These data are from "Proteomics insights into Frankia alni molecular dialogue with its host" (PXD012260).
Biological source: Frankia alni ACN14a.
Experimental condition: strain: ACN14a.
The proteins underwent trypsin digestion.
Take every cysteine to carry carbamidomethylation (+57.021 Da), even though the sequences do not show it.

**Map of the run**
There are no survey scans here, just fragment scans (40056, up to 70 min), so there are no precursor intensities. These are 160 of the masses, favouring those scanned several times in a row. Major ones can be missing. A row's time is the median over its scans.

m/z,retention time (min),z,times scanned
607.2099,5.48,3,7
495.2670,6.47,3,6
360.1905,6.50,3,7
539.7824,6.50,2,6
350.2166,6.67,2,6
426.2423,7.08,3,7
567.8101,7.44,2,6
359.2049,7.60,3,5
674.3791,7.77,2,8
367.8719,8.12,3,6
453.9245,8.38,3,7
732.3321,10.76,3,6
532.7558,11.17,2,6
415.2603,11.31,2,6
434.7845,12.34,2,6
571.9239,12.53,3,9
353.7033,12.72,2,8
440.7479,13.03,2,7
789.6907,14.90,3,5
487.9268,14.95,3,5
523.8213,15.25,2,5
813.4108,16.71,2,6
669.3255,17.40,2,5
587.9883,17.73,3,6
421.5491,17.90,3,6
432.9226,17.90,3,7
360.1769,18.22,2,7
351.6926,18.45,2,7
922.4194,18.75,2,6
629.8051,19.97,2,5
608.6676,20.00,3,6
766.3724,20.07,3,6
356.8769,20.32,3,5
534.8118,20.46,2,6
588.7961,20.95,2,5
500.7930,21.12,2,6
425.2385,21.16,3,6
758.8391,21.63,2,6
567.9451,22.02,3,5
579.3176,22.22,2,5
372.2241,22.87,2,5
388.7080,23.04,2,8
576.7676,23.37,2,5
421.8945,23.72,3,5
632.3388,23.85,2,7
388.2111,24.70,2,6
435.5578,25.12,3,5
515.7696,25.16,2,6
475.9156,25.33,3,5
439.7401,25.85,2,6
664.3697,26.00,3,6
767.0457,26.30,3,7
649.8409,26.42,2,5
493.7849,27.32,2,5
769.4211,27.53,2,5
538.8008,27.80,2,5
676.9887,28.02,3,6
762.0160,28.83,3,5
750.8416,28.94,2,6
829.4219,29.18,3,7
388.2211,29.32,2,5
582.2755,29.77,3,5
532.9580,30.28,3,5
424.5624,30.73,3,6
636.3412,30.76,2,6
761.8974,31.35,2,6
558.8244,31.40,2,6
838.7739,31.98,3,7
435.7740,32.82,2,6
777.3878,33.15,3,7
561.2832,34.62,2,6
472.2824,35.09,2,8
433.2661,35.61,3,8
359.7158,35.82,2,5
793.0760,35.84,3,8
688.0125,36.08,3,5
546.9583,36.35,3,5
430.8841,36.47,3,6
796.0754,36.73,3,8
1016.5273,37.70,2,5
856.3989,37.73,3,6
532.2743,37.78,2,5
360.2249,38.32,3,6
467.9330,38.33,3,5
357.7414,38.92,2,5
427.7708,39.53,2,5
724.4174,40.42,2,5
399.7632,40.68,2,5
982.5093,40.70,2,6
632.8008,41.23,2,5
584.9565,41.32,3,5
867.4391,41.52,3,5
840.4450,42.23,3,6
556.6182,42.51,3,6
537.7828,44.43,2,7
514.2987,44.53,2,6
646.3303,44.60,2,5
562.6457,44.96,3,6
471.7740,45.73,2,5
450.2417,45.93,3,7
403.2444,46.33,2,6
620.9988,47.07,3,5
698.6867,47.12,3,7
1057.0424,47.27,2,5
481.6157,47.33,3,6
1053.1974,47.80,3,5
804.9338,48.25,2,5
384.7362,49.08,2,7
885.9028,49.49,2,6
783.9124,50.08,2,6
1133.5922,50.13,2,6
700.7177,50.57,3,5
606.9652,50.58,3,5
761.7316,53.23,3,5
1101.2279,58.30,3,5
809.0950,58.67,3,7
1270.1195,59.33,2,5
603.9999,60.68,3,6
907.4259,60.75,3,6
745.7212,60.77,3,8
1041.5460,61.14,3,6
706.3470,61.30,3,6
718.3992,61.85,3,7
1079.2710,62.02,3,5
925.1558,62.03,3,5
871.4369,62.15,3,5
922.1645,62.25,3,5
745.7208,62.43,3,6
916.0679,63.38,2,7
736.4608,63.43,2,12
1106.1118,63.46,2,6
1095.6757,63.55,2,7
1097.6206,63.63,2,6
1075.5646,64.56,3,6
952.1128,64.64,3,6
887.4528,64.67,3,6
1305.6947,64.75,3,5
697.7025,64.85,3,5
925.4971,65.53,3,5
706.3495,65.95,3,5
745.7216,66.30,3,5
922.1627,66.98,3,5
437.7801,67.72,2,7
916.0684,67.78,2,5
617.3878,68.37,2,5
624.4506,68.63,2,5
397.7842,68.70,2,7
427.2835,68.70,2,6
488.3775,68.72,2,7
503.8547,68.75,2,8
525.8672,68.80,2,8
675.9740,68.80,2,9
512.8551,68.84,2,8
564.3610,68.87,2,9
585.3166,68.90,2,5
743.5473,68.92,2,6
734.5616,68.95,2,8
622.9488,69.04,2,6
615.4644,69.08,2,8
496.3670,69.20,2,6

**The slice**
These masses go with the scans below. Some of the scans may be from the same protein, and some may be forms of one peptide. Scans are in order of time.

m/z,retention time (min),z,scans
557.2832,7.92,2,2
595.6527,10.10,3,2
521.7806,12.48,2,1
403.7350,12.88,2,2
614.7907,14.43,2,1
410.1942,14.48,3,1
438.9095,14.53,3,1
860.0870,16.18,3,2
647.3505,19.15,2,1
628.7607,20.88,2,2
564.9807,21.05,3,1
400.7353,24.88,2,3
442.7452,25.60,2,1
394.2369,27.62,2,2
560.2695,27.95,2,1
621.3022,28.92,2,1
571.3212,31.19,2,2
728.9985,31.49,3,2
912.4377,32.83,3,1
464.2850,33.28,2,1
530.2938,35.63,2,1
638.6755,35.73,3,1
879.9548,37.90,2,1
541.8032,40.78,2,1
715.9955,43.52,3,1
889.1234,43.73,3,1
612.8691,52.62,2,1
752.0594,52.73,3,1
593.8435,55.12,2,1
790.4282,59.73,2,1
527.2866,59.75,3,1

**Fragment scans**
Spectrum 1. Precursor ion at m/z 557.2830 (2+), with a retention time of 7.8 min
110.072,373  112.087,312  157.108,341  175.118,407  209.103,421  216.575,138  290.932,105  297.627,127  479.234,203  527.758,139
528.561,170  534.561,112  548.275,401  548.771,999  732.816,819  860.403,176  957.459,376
Putative peptide: RPPQMSGGQR [90%]
Marked peaks: y1 175.12, y8 860.40, y9 957.46, y9(2+) 479.23, y1-H2O 157.11, prec-H2O(2+) 548.28, prec-NH3(2+) 548.77, Imm-R-NH3 112.09

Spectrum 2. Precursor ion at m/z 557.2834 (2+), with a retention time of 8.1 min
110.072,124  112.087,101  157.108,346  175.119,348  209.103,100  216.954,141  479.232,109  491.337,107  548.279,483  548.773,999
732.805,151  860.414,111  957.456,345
Same precursor as scan 1 and at about the same time. Recurring here: that scan's y1, y8, y9 and y9(2+).
Putative peptide: RPPQMSGGQR [85%]; else none of these [15%]
Marked peaks: y1 175.12, y8 860.41, y9 957.46, y9(2+) 479.23, y1-H2O 157.11, prec-H2O(2+) 548.28, prec-NH3(2+) 548.77, Imm-R-NH3 112.09

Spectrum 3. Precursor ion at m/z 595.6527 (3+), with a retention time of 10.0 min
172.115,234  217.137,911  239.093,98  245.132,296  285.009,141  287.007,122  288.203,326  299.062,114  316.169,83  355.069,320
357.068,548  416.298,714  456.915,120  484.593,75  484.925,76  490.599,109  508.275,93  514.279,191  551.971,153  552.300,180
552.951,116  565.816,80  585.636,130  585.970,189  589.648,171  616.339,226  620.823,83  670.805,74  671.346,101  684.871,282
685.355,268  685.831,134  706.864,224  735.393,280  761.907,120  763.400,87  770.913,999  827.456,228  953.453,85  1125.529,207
Putative peptide: unidentified

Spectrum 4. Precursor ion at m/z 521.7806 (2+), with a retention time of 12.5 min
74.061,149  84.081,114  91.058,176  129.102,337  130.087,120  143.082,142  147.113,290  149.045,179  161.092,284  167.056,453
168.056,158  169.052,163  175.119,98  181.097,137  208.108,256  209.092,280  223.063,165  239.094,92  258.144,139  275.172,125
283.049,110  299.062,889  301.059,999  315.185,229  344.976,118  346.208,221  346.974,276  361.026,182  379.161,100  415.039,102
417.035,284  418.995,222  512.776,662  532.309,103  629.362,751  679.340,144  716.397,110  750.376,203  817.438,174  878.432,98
Putative peptide: QPTSPSVAQK [99%]
Marked peaks: y1 147.11, y2 275.17, y3 346.21, y5 532.31, y6 629.36, y6(2+) 315.19, y7 716.40, y8 817.44, y1-H2O 129.10, y1-NH3 130.09, y2-NH3 258.14, b2-H2O 208.11, b2-NH3 209.09, b7-H2O 679.34, b8-H2O 750.38, b9-H2O 878.43, prec-H2O(2+) 512.78, Imm-T 74.06, Imm-K-NH3 84.08

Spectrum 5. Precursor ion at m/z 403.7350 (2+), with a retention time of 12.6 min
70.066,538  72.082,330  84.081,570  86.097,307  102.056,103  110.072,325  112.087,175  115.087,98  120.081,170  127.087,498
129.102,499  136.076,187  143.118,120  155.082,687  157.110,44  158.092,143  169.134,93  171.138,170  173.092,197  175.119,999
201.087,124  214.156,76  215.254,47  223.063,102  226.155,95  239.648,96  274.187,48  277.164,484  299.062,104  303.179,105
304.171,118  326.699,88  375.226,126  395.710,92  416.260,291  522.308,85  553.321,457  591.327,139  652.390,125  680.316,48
Putative peptide: GPVHLQR [99%]
Marked peaks: y1 175.12, y2 303.18, y3 416.26, y4 553.32, y4(2+) 277.16, y5 652.39, y5(2+) 326.70, y6(2+) 375.23, b2 155.08, y1-H2O 157.11, y1-NH3 158.09, a2 127.09, a3 226.16, Imm-P 70.07, Imm-V 72.08, Imm-L/I 86.10, Imm-H 110.07, Imm-R-NH3 112.09

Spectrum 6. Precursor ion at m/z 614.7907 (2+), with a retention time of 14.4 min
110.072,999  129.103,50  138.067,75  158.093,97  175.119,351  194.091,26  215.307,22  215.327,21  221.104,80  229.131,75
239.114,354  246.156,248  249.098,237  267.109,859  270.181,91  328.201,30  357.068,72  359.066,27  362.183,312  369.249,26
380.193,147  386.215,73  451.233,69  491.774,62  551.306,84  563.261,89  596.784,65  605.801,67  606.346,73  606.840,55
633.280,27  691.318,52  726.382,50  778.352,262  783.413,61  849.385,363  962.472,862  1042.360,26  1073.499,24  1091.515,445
Putative peptide: HELASQGMEAR [99%]
Marked peaks: y1 175.12, y2 246.16, y5 563.26, y6 691.32, y7 778.35, y8 849.39, y9 962.47, y10 1091.52, b2 267.11, b3 380.19, b4 451.23, y1-NH3 158.09, y2-NH3 229.13, y10-H2O 1073.50, b2-H2O 249.10, b3-H2O 362.18, a2 239.11, Imm-H 110.07

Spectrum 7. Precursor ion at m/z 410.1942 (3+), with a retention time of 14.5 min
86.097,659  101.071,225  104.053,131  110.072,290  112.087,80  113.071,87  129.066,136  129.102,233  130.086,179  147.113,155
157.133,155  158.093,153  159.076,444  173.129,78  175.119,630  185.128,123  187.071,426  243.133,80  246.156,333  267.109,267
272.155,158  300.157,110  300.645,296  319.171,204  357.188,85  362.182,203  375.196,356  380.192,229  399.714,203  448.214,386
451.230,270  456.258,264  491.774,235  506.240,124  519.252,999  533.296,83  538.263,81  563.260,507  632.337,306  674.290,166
The same neutral mass as scan 6, in a different charge state and at about the same time. Recurring here: scan 6's b2, b3, b4, y1, y2 and y5.
Putative peptide: HELASQGMEAR [99%]
Marked peaks: y1 175.12, y2 246.16, y3 375.20, y4 506.24, y5 563.26, b2 267.11, b3 380.19, b4 451.23, b5 538.26, y1-NH3 158.09, y3-H2O 357.19, y6-NH3 674.29, b3-H2O 362.18, int. LA-CO 157.13, int. AS 159.08, int. LA 185.13, int. EL 243.13, Imm-L/I 86.10, Imm-Q 101.07, Imm-M 104.05, Imm-H 110.07, Imm-R-NH3 112.09
Likely also present: DALAESGR, 2+, precursor 409.70. Ions: b2 187.07, b3 300.16, y3 319.17, y4 448.21, y5 519.25, y6 632.34

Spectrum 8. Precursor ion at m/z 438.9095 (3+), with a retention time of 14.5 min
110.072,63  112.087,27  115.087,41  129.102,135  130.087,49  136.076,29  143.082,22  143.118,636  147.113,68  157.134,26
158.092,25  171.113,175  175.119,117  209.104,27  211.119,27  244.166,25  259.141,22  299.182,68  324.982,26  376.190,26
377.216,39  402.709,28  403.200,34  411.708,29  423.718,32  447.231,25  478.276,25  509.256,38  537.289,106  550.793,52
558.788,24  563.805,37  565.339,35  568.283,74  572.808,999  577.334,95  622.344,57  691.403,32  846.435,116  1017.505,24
Putative peptide: AVAARPGDTVTTR [99%]
Marked peaks: y1 175.12, y3 377.22, y5 577.33, y8 846.44, y8(2+) 423.72, y10(2+) 537.29, y11(2+) 572.81, y12(2+) 622.34, b2 171.11, y1-NH3 158.09, y2-NH3 259.14, y11-H2O(2+) 563.81, b9-NH3(2+) 411.71, a2 143.12, int. AA-CO 115.09, int. AA 143.08, int. AAR 299.18, Imm-R-NH3 112.09

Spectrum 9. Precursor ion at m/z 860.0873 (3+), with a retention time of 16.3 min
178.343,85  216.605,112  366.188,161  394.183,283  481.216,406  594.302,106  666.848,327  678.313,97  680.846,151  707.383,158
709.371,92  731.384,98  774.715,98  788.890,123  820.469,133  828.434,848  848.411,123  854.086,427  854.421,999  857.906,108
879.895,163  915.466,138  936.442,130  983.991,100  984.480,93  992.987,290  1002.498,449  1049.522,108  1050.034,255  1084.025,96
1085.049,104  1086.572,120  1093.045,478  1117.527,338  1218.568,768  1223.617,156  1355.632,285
Putative peptide: AGGAHSIILHEHHTDSSPGAAGTAGAR [99%]
Marked peaks: y9 731.38, y9(2+) 366.19, y10 828.43, y11 915.47, y12 1002.50, y13 1117.53, y14 1218.57, y15 1355.63, y15(2+) 678.31, y18(2+) 879.90, y19(2+) 936.44, y20(2+) 992.99, y21(2+) 1049.52, y22(2+) 1093.05, b5 394.18, b6 481.22, b7 594.30, b8 707.38, b9 820.47, b11 1086.57, b12 1223.62, b13(2+) 680.85, b15(2+) 788.89, y12-H2O 984.48, y20-H2O(2+) 983.99, y22-H2O(2+) 1084.03, prec-H2O(3+) 854.09, prec-NH3(3+) 854.42

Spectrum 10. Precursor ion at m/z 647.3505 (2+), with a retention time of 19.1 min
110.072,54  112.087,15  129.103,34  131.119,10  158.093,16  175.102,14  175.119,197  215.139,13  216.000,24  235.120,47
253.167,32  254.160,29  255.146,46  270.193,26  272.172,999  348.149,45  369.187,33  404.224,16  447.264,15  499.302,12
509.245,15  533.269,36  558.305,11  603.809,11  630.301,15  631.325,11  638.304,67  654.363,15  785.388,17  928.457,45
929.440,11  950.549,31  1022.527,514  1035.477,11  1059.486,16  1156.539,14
Putative peptide: LRPGTEPGVDPR [90%]
Marked peaks: y1 175.12, y2 272.17, b2 270.19, b6 654.36, b10 1022.53, y1-NH3 158.09, y2-H2O 254.16, y2-NH3 255.15, y3-H2O 369.19, b2-NH3 253.17, Imm-R-NH3 112.09

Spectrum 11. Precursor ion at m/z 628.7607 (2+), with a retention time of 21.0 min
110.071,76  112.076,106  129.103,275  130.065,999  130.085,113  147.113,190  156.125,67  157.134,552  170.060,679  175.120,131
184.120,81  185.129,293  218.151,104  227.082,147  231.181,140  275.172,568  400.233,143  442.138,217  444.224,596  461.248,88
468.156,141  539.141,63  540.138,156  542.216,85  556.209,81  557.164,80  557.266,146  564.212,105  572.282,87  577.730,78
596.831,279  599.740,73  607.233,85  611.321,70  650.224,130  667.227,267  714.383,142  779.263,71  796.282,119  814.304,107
Putative peptide: unknown

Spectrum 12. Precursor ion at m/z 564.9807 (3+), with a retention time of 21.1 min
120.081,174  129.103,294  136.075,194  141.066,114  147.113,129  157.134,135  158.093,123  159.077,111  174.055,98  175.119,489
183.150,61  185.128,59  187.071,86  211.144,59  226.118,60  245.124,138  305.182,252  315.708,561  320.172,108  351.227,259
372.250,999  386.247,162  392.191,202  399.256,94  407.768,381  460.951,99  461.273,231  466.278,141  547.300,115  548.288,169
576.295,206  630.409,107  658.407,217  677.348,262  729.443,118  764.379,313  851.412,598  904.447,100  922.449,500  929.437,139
Putative peptide: YRKPLLASSTDGVGTK [99%]
Marked peaks: y1 147.11, y3 305.18, y5 461.27, y6 576.30, y7 677.35, y8 764.38, y9 851.41, y10 922.45, b2 320.17, b5 658.41, b6(2+) 386.25, y1-H2O 129.10, y10-H2O 904.45, a5 630.41, Imm-Y 136.08

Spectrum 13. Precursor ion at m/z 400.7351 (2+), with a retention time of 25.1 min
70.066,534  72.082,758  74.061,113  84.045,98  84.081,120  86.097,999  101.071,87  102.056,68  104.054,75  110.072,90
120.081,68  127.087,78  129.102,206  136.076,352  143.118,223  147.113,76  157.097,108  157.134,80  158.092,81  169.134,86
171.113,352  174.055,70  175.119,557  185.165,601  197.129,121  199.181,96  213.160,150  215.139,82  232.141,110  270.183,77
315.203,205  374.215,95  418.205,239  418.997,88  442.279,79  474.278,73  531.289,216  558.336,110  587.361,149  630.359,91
Putative peptide: VAVLGEGR [98%]
Marked peaks: y1 175.12, y2 232.14, y4 418.21, y5 531.29, y6 630.36, b2 171.11, b3 270.18, y1-NH3 158.09, a2 143.12, int. VL-CO 185.17, int. VL 213.16, Imm-V 72.08, Imm-E-H2O 84.05, Imm-L/I 86.10, Imm-E 102.06

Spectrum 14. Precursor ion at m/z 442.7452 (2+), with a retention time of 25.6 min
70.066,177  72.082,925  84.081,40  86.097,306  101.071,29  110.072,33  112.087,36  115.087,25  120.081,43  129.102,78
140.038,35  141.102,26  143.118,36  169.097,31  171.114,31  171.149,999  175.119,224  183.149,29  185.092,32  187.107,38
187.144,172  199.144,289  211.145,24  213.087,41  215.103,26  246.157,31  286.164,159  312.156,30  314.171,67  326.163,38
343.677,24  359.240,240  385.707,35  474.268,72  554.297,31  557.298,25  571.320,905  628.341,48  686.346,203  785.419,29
Putative peptide: VVDPDLAR [99%]
Marked peaks: y1 175.12, y2 246.16, y3 359.24, y4 474.27, y5 571.32, y5(2+) 286.16, y6 686.35, y6(2+) 343.68, y7 785.42, b2 199.14, b3 314.17, y5-NH3 554.30, a2 171.15, int. DP-CO 185.09, int. VD-CO 187.11, int. DP 213.09, int. VD 215.10, int. VDP 312.16, Imm-P 70.07, Imm-V 72.08, Imm-L/I 86.10, Imm-R-NH3 112.09

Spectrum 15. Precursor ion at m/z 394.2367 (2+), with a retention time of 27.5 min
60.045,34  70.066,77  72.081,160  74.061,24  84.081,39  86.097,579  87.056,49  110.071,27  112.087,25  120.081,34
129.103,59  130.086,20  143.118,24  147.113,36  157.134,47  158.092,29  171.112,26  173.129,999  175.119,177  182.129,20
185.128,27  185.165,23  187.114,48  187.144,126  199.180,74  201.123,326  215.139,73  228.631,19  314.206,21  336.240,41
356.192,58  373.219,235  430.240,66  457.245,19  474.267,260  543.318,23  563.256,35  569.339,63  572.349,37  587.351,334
Putative peptide: SLLTPTR [95%]
Marked peaks: y1 175.12, y3 373.22, y4 474.27, y5 587.35, b2 201.12, b3 314.21, y1-NH3 158.09, y3-NH3 356.19, y4-NH3 457.25, y4-H2O(2+) 228.63, y5-H2O 569.34, a1 60.05, a2 173.13, int. LT-CO 187.14, int. LT 215.14, Imm-P 70.07, Imm-T 74.06, Imm-L/I 86.10, Imm-R-NH3 112.09

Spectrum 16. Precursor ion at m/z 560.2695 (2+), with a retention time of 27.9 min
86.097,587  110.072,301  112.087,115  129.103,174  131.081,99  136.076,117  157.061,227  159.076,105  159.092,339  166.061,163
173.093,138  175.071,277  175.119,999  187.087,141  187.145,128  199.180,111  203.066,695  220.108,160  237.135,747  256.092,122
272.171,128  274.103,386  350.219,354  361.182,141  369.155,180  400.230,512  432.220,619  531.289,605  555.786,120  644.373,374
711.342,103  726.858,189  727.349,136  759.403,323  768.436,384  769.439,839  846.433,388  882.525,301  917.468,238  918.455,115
Putative peptide: SDASDLVAADR [99%]
Marked peaks: y1 175.12, y3 361.18, y4 432.22, y5 531.29, y6 644.37, y7 759.40, y8 846.43, y9 917.47, b2 203.07, b3 274.10, b3-H2O 256.09, a2 175.07, int. AS-CO 131.08, int. AS 159.08, Imm-L/I 86.10, Imm-R-NH3 112.09

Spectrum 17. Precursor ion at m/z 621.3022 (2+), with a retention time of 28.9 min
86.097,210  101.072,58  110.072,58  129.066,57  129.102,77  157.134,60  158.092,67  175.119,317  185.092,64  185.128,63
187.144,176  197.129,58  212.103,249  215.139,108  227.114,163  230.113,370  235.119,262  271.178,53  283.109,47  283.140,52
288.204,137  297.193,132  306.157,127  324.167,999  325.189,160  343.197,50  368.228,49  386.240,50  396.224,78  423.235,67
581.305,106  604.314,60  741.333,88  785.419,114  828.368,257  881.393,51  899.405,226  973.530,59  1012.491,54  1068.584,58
Putative peptide: GATLASCGTVPHA [99%]
Marked peaks: y2 227.11, y3 324.17, y4 423.24, y6 581.31, y7 741.33, y8 828.37, y9 899.41, y10 1012.49, b2 129.07, b3 230.11, b4 343.20, y3-H2O 306.16, y9-H2O 881.39, b3-H2O 212.10, b4-H2O 325.19, b5-H2O 396.22, a2 101.07, int. LA-CO 157.13, int. LA 185.13, int. TL-CO 187.14, int. VP 197.13, int. TL 215.14, int. PH 235.12, Imm-L/I 86.10, Imm-H 110.07

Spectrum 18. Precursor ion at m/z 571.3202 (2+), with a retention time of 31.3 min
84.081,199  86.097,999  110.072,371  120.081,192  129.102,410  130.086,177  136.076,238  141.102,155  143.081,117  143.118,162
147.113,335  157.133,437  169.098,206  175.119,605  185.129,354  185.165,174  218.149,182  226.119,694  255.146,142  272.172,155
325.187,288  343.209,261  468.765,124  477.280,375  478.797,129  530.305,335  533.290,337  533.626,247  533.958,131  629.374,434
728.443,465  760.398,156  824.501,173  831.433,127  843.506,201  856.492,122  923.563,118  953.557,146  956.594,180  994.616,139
Putative peptide: STPQVVGLANR [99%]
Marked peaks: y1 175.12, y5 530.31, y6 629.37, y7 728.44, y9 953.56, y9(2+) 477.28, y9-NH3(2+) 468.77, int. PQV 325.19, Imm-L/I 86.10
Likely also present: ALIALRGEVAK, 2+, precursor 570.86. Ions: y1 147.11, b2 185.13, y2 218.15, b8 824.50, y8 843.51, b9 923.56, y9 956.59

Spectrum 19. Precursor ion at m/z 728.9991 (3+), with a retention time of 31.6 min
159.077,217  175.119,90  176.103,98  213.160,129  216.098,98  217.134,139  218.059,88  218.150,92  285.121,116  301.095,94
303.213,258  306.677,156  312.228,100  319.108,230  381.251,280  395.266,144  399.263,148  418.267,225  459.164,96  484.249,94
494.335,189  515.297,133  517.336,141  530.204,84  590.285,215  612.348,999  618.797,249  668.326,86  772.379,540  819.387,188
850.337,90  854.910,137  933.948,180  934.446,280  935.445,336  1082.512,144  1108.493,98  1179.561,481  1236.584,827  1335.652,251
Putative peptide: TGCGTASSQVGPFYCPPDRK [99%]
Marked peaks: y2 303.21, y4 515.30, y5 612.35, y5(2+) 306.68, y6 772.38, y7 935.45, y8 1082.51, y9 1179.56, y9(2+) 590.29, y10 1236.58, y10(2+) 618.80, y11 1335.65, y11(2+) 668.33, y14(2+) 819.39, y15(2+) 854.91, y17(2+) 933.95, b2 159.08, b3 319.11, b9 850.34, b3-H2O 301.10, b5-H2O 459.16, b6-H2O 530.20, int. SQ 216.10, int. GC 218.06, y17(2+) 13C 934.45

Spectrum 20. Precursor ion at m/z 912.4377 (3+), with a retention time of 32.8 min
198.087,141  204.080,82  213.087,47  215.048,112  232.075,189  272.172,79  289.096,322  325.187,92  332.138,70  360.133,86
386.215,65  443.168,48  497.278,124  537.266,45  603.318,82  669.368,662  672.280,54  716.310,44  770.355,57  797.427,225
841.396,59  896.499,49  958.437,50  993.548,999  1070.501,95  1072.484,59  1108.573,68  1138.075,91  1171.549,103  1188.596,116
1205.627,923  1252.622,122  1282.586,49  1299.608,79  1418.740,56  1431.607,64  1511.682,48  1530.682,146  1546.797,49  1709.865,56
Putative peptide: ACGATGTAAGAHYQNVPDPVQPSVNPR [99%]
Marked peaks: y2 272.17, y3 386.22, y6 669.37, y7 797.43, y8 896.50, y9 993.55, y9(2+) 497.28, y10 1108.57, y11 1205.63, y11(2+) 603.32, y13 1418.74, y14 1546.80, y15 1709.87, y22(2+) 1138.08, y23(2+) 1188.60, y25(2+) 1252.62, b2 232.08, b3 289.10, b4 360.13, b15 1431.61, b15(2+) 716.31, b16 1530.68, b5-H2O 443.17, b8-H2O 672.28, a2 204.08, a4 332.14, int. PD 213.09, int. PVQ 325.19, int. PDPVQ 537.27

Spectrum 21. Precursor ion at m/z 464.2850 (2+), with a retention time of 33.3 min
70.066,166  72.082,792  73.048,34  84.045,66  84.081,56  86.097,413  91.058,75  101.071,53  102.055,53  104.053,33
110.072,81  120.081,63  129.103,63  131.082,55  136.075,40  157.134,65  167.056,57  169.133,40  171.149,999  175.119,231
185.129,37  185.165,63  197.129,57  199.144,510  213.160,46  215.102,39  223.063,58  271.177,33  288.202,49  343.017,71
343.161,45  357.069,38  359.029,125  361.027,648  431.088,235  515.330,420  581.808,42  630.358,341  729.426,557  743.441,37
Putative peptide: VVVDGAVIR [99%]
Marked peaks: y1 175.12, y2 288.20, y5 515.33, y6 630.36, y7 729.43, b2 199.14, y2-NH3 271.18, a2 171.15, int. VI-CO 185.17, int. VI 213.16, int. VD 215.10, int. VDGA 343.16, Imm-V 72.08, Imm-L/I 86.10

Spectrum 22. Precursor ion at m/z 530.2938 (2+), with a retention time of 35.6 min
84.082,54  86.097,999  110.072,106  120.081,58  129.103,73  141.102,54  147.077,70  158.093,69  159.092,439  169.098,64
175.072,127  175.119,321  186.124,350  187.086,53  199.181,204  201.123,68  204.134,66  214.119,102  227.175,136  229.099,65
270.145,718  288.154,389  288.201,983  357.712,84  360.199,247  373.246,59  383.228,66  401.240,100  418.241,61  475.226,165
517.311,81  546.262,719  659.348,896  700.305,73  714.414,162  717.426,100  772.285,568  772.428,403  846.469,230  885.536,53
Putative peptide: SSLLLADNAR [99%]
Marked peaks: y1 175.12, y3 360.20, y4 475.23, y5 546.26, y6 659.35, y7 772.43, b2 175.07, b3 288.15, b4 401.24, y1-NH3 158.09, b3-H2O 270.15, b4-H2O 383.23, a2 147.08, a4 373.25, int. LL-CO 199.18, int. SL 201.12, int. LL 227.18, Imm-L/I 86.10

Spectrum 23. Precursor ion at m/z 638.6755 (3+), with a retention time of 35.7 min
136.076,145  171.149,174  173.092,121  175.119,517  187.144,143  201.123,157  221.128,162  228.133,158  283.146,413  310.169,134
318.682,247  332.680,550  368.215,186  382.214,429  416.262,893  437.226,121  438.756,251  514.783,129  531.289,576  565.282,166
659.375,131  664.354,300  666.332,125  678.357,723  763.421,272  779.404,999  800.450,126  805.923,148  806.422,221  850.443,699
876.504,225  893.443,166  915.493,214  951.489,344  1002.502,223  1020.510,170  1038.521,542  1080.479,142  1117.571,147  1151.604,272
Putative peptide: NKGHQVVLSTATFDGALR [99%]
Marked peaks: y1 175.12, y4 416.26, y5 531.29, y6 678.36, y7 779.40, y8 850.44, y9 951.49, y10 1038.52, y11 1151.60, b4 437.23, b5 565.28, b5(2+) 283.15, b6 664.35, b6(2+) 332.68, b7 763.42, b7(2+) 382.21, b8 876.50, b8(2+) 438.76, y10-H2O 1020.51, int. TA 173.09, int. LS 201.12, int. QV 228.13

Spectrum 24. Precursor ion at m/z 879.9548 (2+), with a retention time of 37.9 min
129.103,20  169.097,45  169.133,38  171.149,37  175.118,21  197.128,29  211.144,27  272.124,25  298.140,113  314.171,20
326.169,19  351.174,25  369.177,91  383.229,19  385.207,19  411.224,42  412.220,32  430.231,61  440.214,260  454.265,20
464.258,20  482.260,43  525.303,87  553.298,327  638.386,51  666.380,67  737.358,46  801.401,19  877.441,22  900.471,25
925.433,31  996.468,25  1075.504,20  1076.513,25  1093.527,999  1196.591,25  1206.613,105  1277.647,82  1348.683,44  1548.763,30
Putative peptide: IPAEAAIPASTPSGASYR [99%]
Marked peaks: y1 175.12, y7 737.36, y9 925.43, y10 996.47, y11 1093.53, y13 1277.65, y14 1348.68, y16 1548.76, b2 211.14, b4 411.22, b5 482.26, b6 553.30, b7 666.38, a4 383.23, a5 454.27, a6 525.30, a7 638.39, int. PA 169.10, int. AEA 272.12, int. PAE 298.14, int. PAEA 369.18, int. EAAI 385.21, int. PAEAA 440.21

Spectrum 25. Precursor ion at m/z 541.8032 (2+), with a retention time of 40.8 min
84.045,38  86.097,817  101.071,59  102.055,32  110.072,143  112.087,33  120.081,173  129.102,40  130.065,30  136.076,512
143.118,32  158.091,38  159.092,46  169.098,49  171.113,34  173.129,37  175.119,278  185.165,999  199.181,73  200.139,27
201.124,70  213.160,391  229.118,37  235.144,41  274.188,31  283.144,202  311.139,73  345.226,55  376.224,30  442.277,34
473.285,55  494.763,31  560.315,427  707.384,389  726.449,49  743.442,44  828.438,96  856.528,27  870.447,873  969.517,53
Putative peptide: LVYFSQAVR [99%]
Marked peaks: y1 175.12, y2 274.19, y3 345.23, y4 473.29, y5 560.32, y6 707.38, y7 870.45, y8 969.52, b2 213.16, b3 376.22, y1-NH3 158.09, a2 185.17, int. AV-CO 143.12, int. AV 171.11, int. YF-CO 283.14, int. YF 311.14, Imm-Q-NH3 84.05, Imm-L/I 86.10, Imm-Q 101.07, Imm-R-NH3 112.09, Imm-F 120.08, Imm-Y 136.08

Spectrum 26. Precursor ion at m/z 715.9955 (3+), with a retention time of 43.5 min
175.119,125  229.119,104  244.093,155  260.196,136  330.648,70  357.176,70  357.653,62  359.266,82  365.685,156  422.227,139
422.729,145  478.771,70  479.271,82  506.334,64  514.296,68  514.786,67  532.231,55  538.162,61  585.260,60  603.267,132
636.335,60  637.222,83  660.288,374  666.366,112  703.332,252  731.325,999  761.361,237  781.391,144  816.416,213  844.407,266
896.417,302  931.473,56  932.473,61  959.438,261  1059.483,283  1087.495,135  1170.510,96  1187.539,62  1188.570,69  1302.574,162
Putative peptide: RCNTAGAIDQYDDCFVLK [99%]
Marked peaks: y2 260.20, y3 359.27, y4 506.33, y5 666.37, y6 781.39, y7 896.42, y8 1059.48, y9 1187.54, y10 1302.57, b4 532.23, b5 603.27, b6 660.29, b6(2+) 330.65, b7 731.33, b8 844.41, b9 959.44, b10 1087.50, y9-NH3 1170.51, b5-H2O 585.26, b7-NH3(2+) 357.65, a7 703.33, a8 816.42, int. ID 229.12, int. DQ 244.09, int. IDQ 357.18, int. DDCF 538.16

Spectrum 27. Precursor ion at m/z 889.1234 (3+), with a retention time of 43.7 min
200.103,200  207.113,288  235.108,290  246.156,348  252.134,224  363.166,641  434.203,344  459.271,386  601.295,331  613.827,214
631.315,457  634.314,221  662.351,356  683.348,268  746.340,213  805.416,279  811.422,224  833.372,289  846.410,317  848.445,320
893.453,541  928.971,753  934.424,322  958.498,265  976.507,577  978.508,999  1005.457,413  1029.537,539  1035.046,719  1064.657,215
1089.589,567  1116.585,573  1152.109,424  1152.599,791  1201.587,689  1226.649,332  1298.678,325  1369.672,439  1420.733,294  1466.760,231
Putative peptide: YAQAYIVAHEVGHHLQTLTGTEAR [99%]
Marked peaks: y2 246.16, y6 634.31, y8 848.45, y9 976.51, y10 1089.59, y11 1226.65, y11(2+) 613.83, y13 1420.73, y16(2+) 893.45, y17(2+) 928.97, y18(2+) 978.51, y19(2+) 1035.05, y20(2+) 1116.59, b2 235.11, b3 363.17, b4 434.20, y9-H2O 958.50, b22-H2O(2+) 1201.59, a2 207.11, int. AQ 200.10

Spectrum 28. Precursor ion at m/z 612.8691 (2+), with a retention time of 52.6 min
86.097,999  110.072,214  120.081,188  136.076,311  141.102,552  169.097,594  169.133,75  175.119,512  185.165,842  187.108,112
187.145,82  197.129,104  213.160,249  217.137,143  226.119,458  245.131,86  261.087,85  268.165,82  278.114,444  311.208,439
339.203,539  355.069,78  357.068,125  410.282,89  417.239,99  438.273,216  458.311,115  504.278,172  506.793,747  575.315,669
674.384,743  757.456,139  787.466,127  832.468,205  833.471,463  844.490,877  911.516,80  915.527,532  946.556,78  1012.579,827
Putative peptide: VIPAGLVATLDR [99%]
Marked peaks: y1 175.12, y4 504.28, y5 575.32, y6 674.38, y7 787.47, y8 844.49, y9 915.53, y10 1012.58, y10(2+) 506.79, b2 213.16, b5 438.27, a2 185.17, int. PA-CO 141.10, int. PA 169.10, int. PAG 226.12, int. IPAG 339.20, Imm-L/I 86.10

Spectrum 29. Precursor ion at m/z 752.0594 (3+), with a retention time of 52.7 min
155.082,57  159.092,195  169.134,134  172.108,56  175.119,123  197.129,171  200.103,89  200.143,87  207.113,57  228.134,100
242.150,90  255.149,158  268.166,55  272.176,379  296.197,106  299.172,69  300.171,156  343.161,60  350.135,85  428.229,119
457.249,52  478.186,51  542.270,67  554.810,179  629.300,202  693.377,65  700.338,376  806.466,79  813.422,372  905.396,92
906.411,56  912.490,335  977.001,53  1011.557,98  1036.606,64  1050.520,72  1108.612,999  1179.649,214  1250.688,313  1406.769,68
Putative peptide: WLQAYDAGVAAPVVLASTHER [99%]
Marked peaks: y1 175.12, y4 542.27, y5 629.30, y6 700.34, y7 813.42, y8 912.49, y9 1011.56, y10 1108.61, y10(2+) 554.81, y11 1179.65, y12 1250.69, y14 1406.77, b2 300.17, b3 428.23, a2 272.18, int. PV-CO 169.13, int. QA-CO 172.11, int. PV 197.13, int. QA 200.10, int. AGV 228.13, int. LQ 242.15, int. APV 268.17, int. PVV 296.20, int. AGVA 299.17, int. DAGV 343.16, int. AYD 350.14, Imm-W 159.09

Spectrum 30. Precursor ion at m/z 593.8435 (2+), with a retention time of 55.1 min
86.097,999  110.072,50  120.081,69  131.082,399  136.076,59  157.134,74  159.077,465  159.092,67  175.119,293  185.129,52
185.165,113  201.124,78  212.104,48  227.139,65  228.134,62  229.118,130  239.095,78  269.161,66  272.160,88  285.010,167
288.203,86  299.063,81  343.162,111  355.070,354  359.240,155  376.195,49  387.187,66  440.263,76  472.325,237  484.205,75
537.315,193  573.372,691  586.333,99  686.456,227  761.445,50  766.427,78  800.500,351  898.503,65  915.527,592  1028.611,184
Putative peptide: SALDNLTLALR [99%]
Marked peaks: y1 175.12, y2 288.20, y3 359.24, y4 472.33, y5 573.37, y6 686.46, y7 800.50, y8 915.53, y9 1028.61, b2 159.08, b3 272.16, b4 387.19, y8-NH3 898.50, b5-NH3 484.21, a2 131.08, int. AL-CO 157.13, int. AL 185.13, int. LD-CO 201.12, int. NL 228.13, int. LD 229.12, int. LDN 343.16, Imm-L/I 86.10

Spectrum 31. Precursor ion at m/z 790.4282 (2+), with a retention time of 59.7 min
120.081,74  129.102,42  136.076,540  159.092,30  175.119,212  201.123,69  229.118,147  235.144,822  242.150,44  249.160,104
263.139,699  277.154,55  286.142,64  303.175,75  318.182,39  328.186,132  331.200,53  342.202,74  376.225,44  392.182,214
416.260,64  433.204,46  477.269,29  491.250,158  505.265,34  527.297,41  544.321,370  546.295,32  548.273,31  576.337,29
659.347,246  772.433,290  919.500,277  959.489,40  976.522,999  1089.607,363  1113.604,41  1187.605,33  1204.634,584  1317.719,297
Putative peptide: VYIDLGFLDQLQR [99%]
Marked peaks: y1 175.12, y2 303.18, y3 416.26, y4 544.32, y5 659.35, y6 772.43, y7 919.50, y8 976.52, y9 1089.61, y10 1204.63, y11 1317.72, b2 263.14, b3 376.23, b4 491.25, y4-NH3 527.30, y8-NH3 959.49, y10-NH3 1187.61, a2 235.14, int. ID-CO 201.12, int. ID 229.12, int. QL 242.15, int. YI-CO 249.16, int. YI 277.15, int. DLG 286.14, int. LGF 318.18, int. IDL 342.20, int. YID 392.18, int. YIDL 505.27, Imm-F 120.08, Imm-Y 136.08

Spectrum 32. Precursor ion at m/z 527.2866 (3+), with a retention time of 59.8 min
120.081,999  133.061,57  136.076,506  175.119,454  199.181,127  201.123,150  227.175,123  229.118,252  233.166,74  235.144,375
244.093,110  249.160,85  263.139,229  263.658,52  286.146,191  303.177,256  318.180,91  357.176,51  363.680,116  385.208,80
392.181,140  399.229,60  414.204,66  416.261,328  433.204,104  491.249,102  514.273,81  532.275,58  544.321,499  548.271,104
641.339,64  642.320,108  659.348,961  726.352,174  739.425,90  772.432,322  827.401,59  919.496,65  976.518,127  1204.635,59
The same neutral mass as scan 31, in a different charge state and at about the same time. The peaks in common include scan 31's y2, y3, y4, y5, y6, y7, y8 and y10.
Putative peptide: VYIDLGFLDQLQR [99%]
Marked peaks: y1 175.12, y2 303.18, y3 416.26, y4 544.32, y5 659.35, y6 772.43, y7 919.50, y8 976.52, y10 1204.64, b2 263.14, b4 491.25, y5-H2O 641.34, y5-NH3 642.32, a2 235.14, int. ID-CO 201.12, int. ID 229.12, int. DQ 244.09, int. LGF 318.18, int. LDQ 357.18, int. YID 392.18, Imm-F 120.08, Imm-Y 136.08

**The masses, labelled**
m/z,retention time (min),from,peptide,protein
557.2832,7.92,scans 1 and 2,RPPQMSGGQR,Sugar transport ATP-hydrolyzing subunit (Partial match) (Q0RS38)
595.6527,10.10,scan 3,unknown,-
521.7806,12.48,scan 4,QPTSPSVAQK,Uncharacterized protein (Q0RTG6)
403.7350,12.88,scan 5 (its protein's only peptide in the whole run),GPVHLQR,ATP-grasp domain-containing protein (Q0RSB9) (rests on one peptide)
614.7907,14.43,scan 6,HELASQGMEAR,Phage shock protein (Q0RDV6)
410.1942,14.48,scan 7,HELASQGMEAR,Phage shock protein (Q0RDV6)
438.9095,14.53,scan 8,AVAARPGDTVTTR,Low molecular weight antigen MTB12-like C-terminal domain-containing protein (Q0RBS2)
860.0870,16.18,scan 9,AGGAHSIILHEHHTDSSPGAAGTAGAR,Superoxide dismutase (Q0RBR0)
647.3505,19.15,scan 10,LRPGTEPGVDPR,Low molecular weight antigen MTB12-like C-terminal domain-containing protein (Q0RBS2)
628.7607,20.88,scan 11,unknown,-
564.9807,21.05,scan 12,YRKPLLASSTDGVGTK,purM
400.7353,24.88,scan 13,VAVLGEGR,Sugar transport ATP-hydrolyzing subunit (Partial match) (Q0RS38)
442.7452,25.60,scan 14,VVDPDLAR,Uncharacterized protein (Q0RTG6)
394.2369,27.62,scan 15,SLLTPTR,purM
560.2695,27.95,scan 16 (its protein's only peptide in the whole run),SDASDLVAADR,Phosphoesterase (Q0RDS7) (rests on one peptide)
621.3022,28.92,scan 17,GATLASCGTVPHA,Metalloprotease (Q0RE77)
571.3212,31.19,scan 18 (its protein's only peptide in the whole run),STPQVVGLANR,DNA 3'-5' helicase (Q0RD12) (rests on one peptide)
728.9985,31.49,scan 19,TGCGTASSQVGPFYCPPDRK,Metalloprotease (Q0RE77)
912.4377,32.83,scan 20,ACGATGTAAGAHYQNVPDPVQPSVNPR,Superoxide dismutase (Q0RBR0)
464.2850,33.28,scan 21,VVVDGAVIR,Low molecular weight antigen MTB12-like C-terminal domain-containing protein (Q0RBS2)
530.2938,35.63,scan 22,SSLLLADNAR,Phage shock protein (Q0RDV6)
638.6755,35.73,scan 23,NKGHQVVLSTATFDGALR,Uncharacterized protein (Q0RTG6)
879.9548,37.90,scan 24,IPAEAAIPASTPSGASYR,purM
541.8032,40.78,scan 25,LVYFSQAVR,Metalloprotease (Q0RE77)
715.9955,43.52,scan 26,RCNTAGAIDQYDDCFVLK,Metalloprotease (Q0RE77)
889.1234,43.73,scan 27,YAQAYIVAHEVGHHLQTLTGTEAR,Metalloprotease (Q0RE77)
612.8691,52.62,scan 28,VIPAGLVATLDR,purM
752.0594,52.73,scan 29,WLQAYDAGVAAPVVLASTHER,DUF2237 domain-containing protein (Q0RJ66)
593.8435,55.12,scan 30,SALDNLTLALR,Sugar transport ATP-hydrolyzing subunit (Partial match) (Q0RS38)
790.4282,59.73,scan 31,VYIDLGFLDQLQR,Metalloprotease (Q0RE77)
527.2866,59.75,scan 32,VYIDLGFLDQLQR,Metalloprotease (Q0RE77)

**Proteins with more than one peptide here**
- Scans 1, 2, 13 and 30: 3 peptides of Sugar transport ATP-hydrolyzing subunit (Partial match) (FRAAL0961, Q0RS38). These scans cover residues 108-118, 148-157 and 222-229 of its 424 residues.
- Scans 4, 14 and 23: 3 peptides of Uncharacterized protein (FRAAL0457, Q0RTG6). These scans cover residues 142-151 and 219-244 of its 278 residues.
- Scans 6, 7 and 22: 2 peptides of Phage shock protein (FRAAL5728, Q0RDV6). These scans cover residues 78-87 and 204-214 of its 311 residues.
- Scans 8, 10 and 21: 3 peptides of Low molecular weight antigen MTB12-like C-terminal domain-containing protein (FRAAL6489, Q0RBS2). These scans cover residues 65-76, 101-113 and 199-207 of its 360 residues.
- Scans 9 and 20: 2 peptides of Superoxide dismutase (FRAAL6501, Q0RBR0). These scans cover residues 111-137 and 169-195 of its 204 residues.
- Scans 12, 15, 24 and 28: 4 peptides of Phosphoribosylformylglycinamidine cyclo-ligase (purM, Q0RUD2). These scans cover residues 7-24, 70-85, 250-256 and 289-300 of its 408 residues.
- Scans 17, 19, 25, 26, 27, 31 and 32: 6 peptides of Metalloprotease (FRAAL5601, Q0RE77). These scans cover residues 78-95, 120-161, 169-192 and 284-296 of its 296 residues.